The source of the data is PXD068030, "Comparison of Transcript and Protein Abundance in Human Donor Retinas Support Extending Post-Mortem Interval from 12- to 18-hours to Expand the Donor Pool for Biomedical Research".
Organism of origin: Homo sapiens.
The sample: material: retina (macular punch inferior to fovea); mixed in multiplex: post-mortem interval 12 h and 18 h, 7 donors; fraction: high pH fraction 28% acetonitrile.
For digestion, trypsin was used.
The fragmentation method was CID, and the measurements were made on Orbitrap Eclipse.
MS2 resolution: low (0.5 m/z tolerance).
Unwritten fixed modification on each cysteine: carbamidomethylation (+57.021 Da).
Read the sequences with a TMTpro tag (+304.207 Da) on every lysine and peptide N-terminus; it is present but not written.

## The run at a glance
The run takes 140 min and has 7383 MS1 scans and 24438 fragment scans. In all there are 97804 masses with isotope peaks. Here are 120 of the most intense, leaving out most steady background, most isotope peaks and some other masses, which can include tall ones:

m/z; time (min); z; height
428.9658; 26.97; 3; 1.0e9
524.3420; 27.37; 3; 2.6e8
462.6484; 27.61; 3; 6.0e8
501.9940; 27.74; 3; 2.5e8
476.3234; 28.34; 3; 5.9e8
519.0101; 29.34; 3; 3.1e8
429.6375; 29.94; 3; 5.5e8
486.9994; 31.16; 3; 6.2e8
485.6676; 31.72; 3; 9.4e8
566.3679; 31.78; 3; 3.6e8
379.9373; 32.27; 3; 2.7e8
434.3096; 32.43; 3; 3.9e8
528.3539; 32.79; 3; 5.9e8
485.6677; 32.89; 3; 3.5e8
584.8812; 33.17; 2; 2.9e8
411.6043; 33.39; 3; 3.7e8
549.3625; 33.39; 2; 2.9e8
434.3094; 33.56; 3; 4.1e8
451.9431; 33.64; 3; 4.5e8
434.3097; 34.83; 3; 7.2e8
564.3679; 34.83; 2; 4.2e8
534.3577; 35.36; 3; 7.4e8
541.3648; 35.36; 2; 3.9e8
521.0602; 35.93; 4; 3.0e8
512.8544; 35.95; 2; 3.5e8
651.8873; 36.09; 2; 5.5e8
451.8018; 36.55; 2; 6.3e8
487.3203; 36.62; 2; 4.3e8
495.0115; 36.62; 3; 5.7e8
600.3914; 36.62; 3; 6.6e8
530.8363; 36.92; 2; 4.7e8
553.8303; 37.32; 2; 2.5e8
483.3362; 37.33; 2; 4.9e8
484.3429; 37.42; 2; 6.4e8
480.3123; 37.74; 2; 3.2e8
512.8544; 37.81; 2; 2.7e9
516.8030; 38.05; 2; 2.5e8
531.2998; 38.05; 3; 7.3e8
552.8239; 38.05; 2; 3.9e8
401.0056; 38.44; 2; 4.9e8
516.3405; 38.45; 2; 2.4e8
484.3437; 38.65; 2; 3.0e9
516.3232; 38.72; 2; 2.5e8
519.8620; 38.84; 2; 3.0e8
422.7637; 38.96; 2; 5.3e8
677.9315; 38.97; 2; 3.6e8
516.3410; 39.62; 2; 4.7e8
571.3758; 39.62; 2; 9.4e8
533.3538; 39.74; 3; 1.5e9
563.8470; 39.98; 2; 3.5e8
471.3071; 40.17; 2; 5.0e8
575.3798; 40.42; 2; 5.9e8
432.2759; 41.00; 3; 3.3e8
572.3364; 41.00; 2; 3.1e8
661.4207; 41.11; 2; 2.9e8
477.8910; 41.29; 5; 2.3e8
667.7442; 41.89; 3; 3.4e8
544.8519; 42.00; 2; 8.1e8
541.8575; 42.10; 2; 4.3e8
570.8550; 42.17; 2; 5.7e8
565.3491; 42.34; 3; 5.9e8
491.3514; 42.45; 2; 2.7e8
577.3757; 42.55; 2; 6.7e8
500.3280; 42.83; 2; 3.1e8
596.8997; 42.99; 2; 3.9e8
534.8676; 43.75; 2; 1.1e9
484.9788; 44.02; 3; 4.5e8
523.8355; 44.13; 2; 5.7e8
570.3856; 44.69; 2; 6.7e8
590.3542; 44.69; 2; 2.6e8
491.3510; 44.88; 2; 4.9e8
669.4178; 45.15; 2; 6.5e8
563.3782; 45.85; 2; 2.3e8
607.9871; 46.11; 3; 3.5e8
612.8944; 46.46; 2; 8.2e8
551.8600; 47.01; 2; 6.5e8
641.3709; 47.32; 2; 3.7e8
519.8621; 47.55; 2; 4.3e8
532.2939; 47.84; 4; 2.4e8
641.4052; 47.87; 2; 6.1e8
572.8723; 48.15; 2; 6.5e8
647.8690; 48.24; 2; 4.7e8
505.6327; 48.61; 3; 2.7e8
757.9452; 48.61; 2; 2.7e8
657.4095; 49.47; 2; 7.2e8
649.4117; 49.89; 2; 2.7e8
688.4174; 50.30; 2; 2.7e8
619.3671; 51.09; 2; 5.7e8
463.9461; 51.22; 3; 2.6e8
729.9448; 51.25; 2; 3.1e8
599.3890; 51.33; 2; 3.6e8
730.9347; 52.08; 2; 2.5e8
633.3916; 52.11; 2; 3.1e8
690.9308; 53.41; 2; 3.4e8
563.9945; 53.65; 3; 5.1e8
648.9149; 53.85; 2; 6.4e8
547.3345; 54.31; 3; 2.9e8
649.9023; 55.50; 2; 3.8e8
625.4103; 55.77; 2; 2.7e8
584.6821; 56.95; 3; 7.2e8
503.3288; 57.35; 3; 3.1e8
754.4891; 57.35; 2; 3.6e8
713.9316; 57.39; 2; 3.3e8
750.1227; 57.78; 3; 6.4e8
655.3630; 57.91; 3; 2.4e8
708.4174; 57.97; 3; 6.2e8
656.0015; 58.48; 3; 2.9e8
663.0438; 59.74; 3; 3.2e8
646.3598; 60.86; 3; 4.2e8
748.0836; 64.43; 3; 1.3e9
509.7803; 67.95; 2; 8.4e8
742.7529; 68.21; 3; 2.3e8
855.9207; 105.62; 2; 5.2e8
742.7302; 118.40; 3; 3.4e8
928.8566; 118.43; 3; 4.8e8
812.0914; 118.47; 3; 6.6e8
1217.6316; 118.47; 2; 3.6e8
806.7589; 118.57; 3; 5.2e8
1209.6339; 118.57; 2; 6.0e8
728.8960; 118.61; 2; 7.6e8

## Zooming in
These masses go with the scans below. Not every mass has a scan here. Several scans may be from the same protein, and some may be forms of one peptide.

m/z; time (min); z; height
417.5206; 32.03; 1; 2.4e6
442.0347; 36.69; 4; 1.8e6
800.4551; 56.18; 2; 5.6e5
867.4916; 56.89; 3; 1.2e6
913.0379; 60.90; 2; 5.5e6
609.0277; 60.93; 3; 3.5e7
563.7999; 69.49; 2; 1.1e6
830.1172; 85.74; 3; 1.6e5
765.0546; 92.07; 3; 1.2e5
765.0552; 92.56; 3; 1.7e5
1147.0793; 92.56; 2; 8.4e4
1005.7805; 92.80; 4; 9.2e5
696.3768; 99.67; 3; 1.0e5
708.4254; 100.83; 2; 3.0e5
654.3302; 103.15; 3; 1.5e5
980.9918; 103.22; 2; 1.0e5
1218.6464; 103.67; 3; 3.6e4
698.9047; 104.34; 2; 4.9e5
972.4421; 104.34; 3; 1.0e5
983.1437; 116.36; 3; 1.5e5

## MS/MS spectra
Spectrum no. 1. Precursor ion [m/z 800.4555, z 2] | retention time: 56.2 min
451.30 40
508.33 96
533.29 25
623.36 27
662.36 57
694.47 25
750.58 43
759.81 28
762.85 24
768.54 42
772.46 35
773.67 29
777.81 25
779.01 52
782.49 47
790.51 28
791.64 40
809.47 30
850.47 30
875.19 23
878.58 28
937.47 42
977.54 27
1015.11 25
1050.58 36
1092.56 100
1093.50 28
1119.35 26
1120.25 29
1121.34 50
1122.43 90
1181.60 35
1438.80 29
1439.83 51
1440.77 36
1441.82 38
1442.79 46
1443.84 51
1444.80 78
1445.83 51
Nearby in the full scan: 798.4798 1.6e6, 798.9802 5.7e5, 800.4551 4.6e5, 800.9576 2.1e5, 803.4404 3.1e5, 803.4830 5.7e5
Fragment matches:
y1+ +K: 451.30
y2+ +G: 508.33
y3+ +D: 623.36
y5+ +NI: 850.47
y7+ +SL: 1050.58
y8+ +M: 1181.60
b6+: 977.54
b7+ +D: 1092.56
b2-NH3+: 533.29
precursor-H2O++: 791.64
b7+ 13C: 1093.50
Sequences that fit:
1) NMSLNIDGK	near certain

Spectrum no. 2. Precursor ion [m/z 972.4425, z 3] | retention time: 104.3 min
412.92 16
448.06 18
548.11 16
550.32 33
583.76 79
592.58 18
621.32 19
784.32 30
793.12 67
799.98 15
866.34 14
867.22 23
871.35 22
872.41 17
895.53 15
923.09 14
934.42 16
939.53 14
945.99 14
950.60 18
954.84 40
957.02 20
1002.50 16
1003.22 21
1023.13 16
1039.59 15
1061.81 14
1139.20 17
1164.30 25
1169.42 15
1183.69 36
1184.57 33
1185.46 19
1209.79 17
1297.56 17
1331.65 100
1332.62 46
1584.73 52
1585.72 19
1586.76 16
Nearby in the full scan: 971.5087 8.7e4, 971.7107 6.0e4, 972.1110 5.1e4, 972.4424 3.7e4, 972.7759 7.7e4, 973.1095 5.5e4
Fragment matches:
y4+: 550.32
y5+ +A: 621.32
y6+ +Y: 784.32
y7+ +S: 871.35
y8+ +M: 1002.50
y14+: 1584.73
y14++: 793.12
y15++ +F: 866.34
b4++: 412.92
b5+ +A: 895.53
b9+: 1331.65
b12++ +PGI: 799.98
b16++: 1023.13
b19++ +SYA: 1183.69
b21++ +EV: 1297.56
b18-H2O++: 1139.20
b9+ 13C: 1332.62
y14+ 13C: 1585.72
Sequences that fit:
1) MMQEAMSAFPGIDEAMSYAEVM(ox)R	very likely

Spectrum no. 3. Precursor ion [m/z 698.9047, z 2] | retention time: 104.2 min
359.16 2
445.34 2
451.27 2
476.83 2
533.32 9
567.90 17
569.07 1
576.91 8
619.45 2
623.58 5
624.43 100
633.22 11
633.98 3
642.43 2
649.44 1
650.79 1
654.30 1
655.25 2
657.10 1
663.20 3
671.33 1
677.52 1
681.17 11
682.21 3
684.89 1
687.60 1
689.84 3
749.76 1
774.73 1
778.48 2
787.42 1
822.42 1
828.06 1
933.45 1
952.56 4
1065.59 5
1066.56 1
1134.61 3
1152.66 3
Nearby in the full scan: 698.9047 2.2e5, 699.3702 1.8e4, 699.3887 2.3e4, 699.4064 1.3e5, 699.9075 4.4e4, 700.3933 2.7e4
Fragment matches:
y4+: 445.34
b4+: 619.45
b7+ +FGE: 952.56
b8+ +I: 1065.59
b9+ +S: 1152.66
b9-H2O+: 1134.61
precursor-H2O++: 689.84
b8+ 13C: 1066.56
Sequences that fit:
1) AGSVFGEISLL	very likely

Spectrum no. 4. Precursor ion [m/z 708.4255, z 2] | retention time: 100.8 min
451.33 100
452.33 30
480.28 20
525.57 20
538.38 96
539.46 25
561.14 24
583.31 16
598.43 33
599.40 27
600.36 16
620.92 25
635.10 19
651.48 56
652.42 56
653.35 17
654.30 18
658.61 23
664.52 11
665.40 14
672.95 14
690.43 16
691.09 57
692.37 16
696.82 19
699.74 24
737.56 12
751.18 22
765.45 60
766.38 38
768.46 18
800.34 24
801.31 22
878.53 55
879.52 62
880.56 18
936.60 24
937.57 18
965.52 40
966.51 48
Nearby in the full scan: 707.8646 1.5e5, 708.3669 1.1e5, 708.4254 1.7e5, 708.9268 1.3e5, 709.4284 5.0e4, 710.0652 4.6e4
Fragment matches:
y1+ +K: 451.33
y2+ +S: 538.38
y3+ +I: 651.48
b4+: 765.45
b5+ +I: 878.53
b6+ +S: 965.52
precursor-H2O++: 699.74
y2+ 13C: 539.46
b4+ 13C: 766.38
Sequences that fit:
1) M(ox)EALISK	toss-up
2) MESILSK	long shot
3) TMDITVK	long shot

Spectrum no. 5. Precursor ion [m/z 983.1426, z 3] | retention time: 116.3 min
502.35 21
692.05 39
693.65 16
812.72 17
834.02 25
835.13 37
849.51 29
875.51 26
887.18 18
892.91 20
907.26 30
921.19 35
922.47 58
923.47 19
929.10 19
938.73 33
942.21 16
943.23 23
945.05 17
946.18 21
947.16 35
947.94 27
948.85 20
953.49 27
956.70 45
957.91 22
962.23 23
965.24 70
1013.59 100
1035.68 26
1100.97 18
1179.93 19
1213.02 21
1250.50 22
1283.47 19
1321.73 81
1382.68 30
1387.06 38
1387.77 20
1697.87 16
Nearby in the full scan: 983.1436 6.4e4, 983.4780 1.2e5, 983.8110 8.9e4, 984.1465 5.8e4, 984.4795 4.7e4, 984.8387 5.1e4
Fragment matches:
y4+: 502.35
y8+: 922.47
y9+ +I: 1035.68
b5+: 875.51
b9+: 1382.68
b9++: 692.05
b11+ +WE: 1697.87
b11++: 849.51
b12++ +S: 892.91
b13++ +Q: 956.70
b14++ +I: 1013.59
b17++ +SDM: 1179.93
b21++: 1387.06
b20-H2O++: 1321.73
y8+ 13C: 923.47
Sequences that fit:
1) ENLDVFCEAWESQISDMSTLLR	very likely

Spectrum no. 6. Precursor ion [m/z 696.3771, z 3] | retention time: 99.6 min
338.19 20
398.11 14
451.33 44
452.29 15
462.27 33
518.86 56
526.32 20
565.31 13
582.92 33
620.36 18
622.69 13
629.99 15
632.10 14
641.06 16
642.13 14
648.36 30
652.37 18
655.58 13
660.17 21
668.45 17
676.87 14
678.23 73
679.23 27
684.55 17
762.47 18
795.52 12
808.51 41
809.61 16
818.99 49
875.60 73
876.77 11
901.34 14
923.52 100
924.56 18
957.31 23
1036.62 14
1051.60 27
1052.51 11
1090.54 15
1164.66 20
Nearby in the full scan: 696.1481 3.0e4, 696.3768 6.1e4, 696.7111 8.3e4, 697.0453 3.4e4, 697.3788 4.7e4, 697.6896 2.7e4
Fragment matches:
y2+ +YR: 338.19
y3+ +L: 451.33
y6+ +PFL: 808.51
y7++ +D: 462.27
y8+ +Q: 1051.60
y8++: 526.32
b3+ +DLD: 648.36
b4+ +F: 795.52
b6+ +QL: 1036.62
b6++: 518.86
b10++: 762.47
b11++ +L: 818.99
b12++ +L: 875.60
b13++ +Y: 957.31
a3+: 620.36
y9++ or b7++: 582.92
y7+ or b5+: 923.52
y9+ or b7+: 1164.66
y3+ 13C: 452.29
y6+ 13C: 809.61
y8+ 13C: 1052.51
Sequences that fit:
1) DLDFQLQDPFLLYR	near certain

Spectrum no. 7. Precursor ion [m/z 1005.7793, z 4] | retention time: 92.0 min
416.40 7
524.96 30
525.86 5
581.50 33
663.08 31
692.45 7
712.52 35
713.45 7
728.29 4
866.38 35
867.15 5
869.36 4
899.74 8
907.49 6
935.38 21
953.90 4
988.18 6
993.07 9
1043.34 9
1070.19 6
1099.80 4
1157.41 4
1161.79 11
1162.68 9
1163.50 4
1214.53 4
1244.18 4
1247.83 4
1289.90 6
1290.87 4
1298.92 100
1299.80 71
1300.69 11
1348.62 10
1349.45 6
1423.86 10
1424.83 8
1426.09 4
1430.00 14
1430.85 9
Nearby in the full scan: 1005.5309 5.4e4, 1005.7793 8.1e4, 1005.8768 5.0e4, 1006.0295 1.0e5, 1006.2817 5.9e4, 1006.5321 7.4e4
Fragment matches:
y18++: 935.38
y20++ +TD: 1043.34
y21++ +L: 1099.80
y22++ +D: 1157.41
y25++ +PAD: 1298.92
y25+++: 866.38
y26++ +V: 1348.62
y27++ +Y: 1430.00
b8++: 524.96
b9+ +I: 1161.79
b9++: 581.50
b10++ +Y: 663.08
b11+ +V: 1423.86
b11++: 712.52
b22++: 1244.18
y25-H2O++: 1289.90
b9+ 13C: 1162.68
b11+ 13C: 1424.83
Sequences that fit:
1) GSITSVQAIYVPADDLTDPAPATTFAHLDATTVLSR via the M+1 peak	long shot

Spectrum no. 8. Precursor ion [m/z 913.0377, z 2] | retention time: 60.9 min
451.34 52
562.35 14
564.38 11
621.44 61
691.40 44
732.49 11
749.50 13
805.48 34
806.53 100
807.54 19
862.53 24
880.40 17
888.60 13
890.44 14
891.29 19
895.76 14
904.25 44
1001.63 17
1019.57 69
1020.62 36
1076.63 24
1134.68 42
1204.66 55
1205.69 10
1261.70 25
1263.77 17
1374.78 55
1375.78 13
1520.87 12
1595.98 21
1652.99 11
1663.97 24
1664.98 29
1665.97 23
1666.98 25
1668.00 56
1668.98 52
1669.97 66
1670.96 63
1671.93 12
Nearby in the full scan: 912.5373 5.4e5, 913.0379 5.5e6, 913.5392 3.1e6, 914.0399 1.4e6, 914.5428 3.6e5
Fragment matches:
y1+ +K: 451.34
y2+ +L: 564.38
y3+ +G: 621.44
y4+ +Q: 749.50
y5+ +G: 806.53
y7+ +TL: 1020.62
y8+ +N: 1134.68
y9+ +E: 1263.77
b3+ +GSL: 562.35
b4+ +E: 691.40
b5+ +N: 805.48
b7+ +TL: 1019.57
b8+ +G: 1076.63
b9+ +Q: 1204.66
b10+ +G: 1261.70
b11+ +L: 1374.78
b6-H2O+: 888.60
b7-H2O+: 1001.63
y4-NH3+ or y11++: 732.49
precursor-H2O++: 904.25
y5+ 13C: 807.54
b9+ 13C: 1205.69
b11+ 13C: 1375.78
Sequences that fit:
1) GSLENTLGQGLK	near certain

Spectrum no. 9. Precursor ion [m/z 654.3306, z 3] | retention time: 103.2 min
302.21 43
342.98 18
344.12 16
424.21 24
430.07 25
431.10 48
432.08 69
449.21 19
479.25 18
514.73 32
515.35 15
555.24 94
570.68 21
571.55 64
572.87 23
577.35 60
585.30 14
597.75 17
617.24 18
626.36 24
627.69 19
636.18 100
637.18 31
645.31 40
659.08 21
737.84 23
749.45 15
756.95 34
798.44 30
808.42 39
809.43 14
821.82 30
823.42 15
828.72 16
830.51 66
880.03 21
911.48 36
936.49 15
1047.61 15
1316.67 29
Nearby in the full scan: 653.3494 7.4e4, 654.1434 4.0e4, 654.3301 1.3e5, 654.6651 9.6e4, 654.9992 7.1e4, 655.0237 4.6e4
Fragment matches:
y2+ +PW: 302.21
y3+ +F: 449.21
y5+ +PV: 645.31
y6+ +Y: 808.42
y7+ +Q: 936.49
b4+: 798.44
b5+ +L: 911.48
b7++ +NQ: 577.35
b8+ +Y: 1316.67
b8++: 659.08
b10++ +PV: 756.95
b11++ +F: 830.51
y6+ 13C: 809.43
Sequences that fit:
1) TYNDLNQYPVFPW	very likely

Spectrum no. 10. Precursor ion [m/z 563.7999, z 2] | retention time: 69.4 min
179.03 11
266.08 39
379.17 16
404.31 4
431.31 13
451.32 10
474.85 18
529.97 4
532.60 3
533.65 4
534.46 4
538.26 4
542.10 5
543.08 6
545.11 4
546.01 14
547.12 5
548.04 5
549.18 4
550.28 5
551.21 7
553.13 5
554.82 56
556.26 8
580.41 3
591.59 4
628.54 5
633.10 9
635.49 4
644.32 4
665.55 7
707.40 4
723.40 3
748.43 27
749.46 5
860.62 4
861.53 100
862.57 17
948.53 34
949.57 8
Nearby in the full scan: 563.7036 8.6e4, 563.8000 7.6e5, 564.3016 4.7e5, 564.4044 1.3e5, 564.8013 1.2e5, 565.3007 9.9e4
Fragment matches:
y1+ +C: 179.03
y2+ +S: 266.08
y3+ +L: 379.17
y6+ +CAL: 723.40
b1+ +V: 404.31
b3+ +CA: 635.49
b4+ +L: 748.43
b5+ +L: 861.53
b6+ +S: 948.53
precursor-H2O++: 554.82
b4+ 13C: 749.46
b5+ 13C: 862.57
b6+ 13C: 949.57
Sequences that fit:
1) VCALLSC	near certain

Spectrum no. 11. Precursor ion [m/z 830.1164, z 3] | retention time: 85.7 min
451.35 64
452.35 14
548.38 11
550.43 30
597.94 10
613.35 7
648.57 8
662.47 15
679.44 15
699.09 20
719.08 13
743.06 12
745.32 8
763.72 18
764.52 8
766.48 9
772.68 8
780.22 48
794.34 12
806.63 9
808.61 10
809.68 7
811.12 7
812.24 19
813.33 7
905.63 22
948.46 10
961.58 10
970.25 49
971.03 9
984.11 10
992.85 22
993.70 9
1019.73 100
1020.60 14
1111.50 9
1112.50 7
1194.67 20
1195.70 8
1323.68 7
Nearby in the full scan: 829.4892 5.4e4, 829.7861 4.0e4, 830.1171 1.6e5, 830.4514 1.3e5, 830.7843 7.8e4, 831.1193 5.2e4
Fragment matches:
y1+ +K: 451.35
y2+ +V: 550.43
y3+ +E: 679.44
y4+ +E: 808.61
b7+: 948.46
b9+ +FV: 1194.67
b9++: 597.94
b10+ +E: 1323.68
b11++ +L: 719.08
b14++ +DEE: 905.63
b15++ +E: 970.25
b16++ +V: 1019.73
a3+ or b8++: 548.38
b10++ or y3-NH3+: 662.47
y1+ 13C: 452.35
y4+ 13C: 809.68
b9+ 13C: 1195.70
Sequences that fit:
1) SSPATSLFVELDEEEVK	very likely

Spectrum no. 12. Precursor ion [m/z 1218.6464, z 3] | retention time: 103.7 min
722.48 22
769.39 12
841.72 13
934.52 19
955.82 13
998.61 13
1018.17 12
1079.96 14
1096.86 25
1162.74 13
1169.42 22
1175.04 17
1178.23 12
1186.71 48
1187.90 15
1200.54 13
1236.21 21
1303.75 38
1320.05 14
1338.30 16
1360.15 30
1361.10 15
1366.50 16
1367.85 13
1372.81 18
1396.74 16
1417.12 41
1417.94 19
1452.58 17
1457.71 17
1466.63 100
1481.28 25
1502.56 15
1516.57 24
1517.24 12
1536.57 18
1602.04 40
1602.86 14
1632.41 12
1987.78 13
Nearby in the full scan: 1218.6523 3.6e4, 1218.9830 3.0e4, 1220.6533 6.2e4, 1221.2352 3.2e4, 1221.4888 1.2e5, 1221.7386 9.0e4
Fragment matches:
y4+: 722.48
y6+ +LV: 934.52
y16++: 1079.96
y22++: 1396.74
b6+: 998.61
b10+: 1366.50
b18++: 1175.04
b20++ +QE: 1303.75
b21++ +I: 1360.15
b22++ +L: 1417.12
b23++ +V: 1466.63
b24++ +T: 1516.57
b26++ +GI: 1602.04
b23-NH3++ or b23-H2O++: 1457.71
Sequences that fit:
1) QFAPIHAEAPEFMEMSVEQEILVTGIK via the M+1 peak	very likely

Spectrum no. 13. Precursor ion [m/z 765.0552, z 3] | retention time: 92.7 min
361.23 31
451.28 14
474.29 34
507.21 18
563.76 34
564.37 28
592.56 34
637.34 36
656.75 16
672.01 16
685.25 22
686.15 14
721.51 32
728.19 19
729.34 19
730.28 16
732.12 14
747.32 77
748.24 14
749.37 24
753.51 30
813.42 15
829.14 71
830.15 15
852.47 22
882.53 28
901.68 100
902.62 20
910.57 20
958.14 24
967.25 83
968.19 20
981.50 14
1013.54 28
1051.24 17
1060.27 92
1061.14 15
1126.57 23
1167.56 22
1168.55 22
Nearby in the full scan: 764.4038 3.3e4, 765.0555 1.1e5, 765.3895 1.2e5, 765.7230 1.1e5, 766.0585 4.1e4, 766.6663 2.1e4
Fragment matches:
y2+ +WR: 361.23
y3+ +L: 474.29
y4+ +Y: 637.34
y6+ +NT: 852.47
y7+ +E: 981.50
y9+ +GE: 1167.56
b5+: 882.53
b6+ +M: 1013.54
b7+ +L: 1126.57
b8++ +G: 592.56
b9++ +E: 656.75
b10++ +E: 721.51
b12++ +NT: 829.14
b13++ +Y: 910.57
b14++ +L: 967.25
b15++ +W: 1060.27
b4-H2O+: 749.37
b13-H2O++: 901.68
b14-H2O++: 958.14
b15-H2O++: 1051.24
Sequences that fit:
1) VLYSN(deam)MLGEENTYLWR	very likely

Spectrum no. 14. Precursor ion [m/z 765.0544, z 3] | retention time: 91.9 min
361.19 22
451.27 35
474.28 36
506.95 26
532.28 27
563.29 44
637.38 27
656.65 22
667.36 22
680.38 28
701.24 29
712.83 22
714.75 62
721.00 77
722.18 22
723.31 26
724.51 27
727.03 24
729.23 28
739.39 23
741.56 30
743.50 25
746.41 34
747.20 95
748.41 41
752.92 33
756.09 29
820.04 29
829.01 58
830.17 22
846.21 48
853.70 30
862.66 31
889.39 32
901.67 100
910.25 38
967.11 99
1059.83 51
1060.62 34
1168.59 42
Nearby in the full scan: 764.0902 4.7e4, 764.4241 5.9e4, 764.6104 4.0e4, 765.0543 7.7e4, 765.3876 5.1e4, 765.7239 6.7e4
Fragment matches:
y2+ +WR: 361.19
y3+ +L: 474.28
y4+ +Y: 637.38
y9+: 1168.59
y14++: 889.39
b3+ +VLY: 680.38
b6++ +SNM: 506.95
b9++ +LGE: 656.65
b10++ +E: 721.00
b12++ +N(deam)T: 829.01
b13++ +Y: 910.25
b14++ +L: 967.11
b15++ +W: 1059.83
b12-H2O++: 820.04
b13-H2O++: 901.67
a4+: 739.39
Sequences that fit:
1) VLYSNMLGEEN(deam)TYLWR	toss-up

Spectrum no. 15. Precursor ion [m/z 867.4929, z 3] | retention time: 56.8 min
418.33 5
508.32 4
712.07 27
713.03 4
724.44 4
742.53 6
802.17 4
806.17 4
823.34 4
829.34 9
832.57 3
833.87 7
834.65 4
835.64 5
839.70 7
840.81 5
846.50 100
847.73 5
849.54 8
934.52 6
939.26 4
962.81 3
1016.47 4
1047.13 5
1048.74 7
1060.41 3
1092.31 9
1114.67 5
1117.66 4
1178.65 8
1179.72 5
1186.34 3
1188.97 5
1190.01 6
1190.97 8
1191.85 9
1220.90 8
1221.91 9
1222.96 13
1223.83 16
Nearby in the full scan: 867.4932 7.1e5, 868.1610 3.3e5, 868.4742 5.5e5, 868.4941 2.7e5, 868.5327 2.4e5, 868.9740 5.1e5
Fragment matches:
y2+ +GK: 508.32
y4+ +SE: 724.44
y6+ +PL: 934.52
y8+ +PM(ox): 1178.65
y9++ +K: 806.17
y14++: 1048.74
y15++ +S: 1092.31
b1+ +L: 418.33
b8++: 712.07
b10++ +PM(ox): 833.87
b12++ +PL: 939.26
b14++ +SE: 1047.13
y8+ 13C: 1179.72
Sequences that fit:
1) LSPAGEMKPM(ox)PLSEGK	very likely

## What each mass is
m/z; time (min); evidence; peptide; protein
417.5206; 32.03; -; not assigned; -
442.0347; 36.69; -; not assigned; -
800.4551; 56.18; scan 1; NMSLNIDGK; DIRAS1
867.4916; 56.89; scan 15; LSPAGEMKPM(ox)PLSEGK; BCL2L13
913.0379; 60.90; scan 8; GSLENTLGQGLK; PRPH2
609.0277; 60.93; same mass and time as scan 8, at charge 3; GSLENTLGQGLK; PRPH2
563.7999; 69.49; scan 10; VCALLSC; AKR1B1
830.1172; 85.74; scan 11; SSPATSLFVELDEEEVK; BCL2L13
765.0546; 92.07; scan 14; VLYSNMLGEEN(deam)TYLWR (only a guess); SLC25A3, if the peptide is right
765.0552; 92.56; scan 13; VLYSN(deam)MLGEENTYLWR; SLC25A3
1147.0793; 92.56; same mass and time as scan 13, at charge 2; VLYSN(deam)MLGEENTYLWR; SLC25A3
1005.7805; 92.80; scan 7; GSITSVQAIYVPADDLTDPAPATTFAHLDATTVLSR via the M+1 peak (only a guess); ATP5F1B, if the peptide is right
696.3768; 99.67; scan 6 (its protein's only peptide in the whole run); DLDFQLQDPFLLYR; DCP1B (rests on one peptide)
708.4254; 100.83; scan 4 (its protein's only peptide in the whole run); M(ox)EALISK (only a guess); LAMC2, if the peptide is right (rests on one peptide)
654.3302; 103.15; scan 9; TYNDLNQYPVFPW; NBEA
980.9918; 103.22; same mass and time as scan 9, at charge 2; TYNDLNQYPVFPW; NBEA
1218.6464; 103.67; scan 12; QFAPIHAEAPEFMEMSVEQEILVTGIK via the M+1 peak; ATP5F1B
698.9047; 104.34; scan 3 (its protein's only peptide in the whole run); AGSVFGEISLL; CNGB1 (or a close relative) (rests on one peptide)
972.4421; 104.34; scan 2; MMQEAMSAFPGIDEAMSYAEVM(ox)R; GET3
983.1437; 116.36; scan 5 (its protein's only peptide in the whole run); ENLDVFCEAWESQISDMSTLLR; CTNNAL1 (rests on one peptide)

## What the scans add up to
- Scans 11 and 15: 2 peptides of Bcl-2-like protein 13 (BCL2L13, Q9BXK5). These scans cover residues 370-386 and 443-458 of its 485 residues.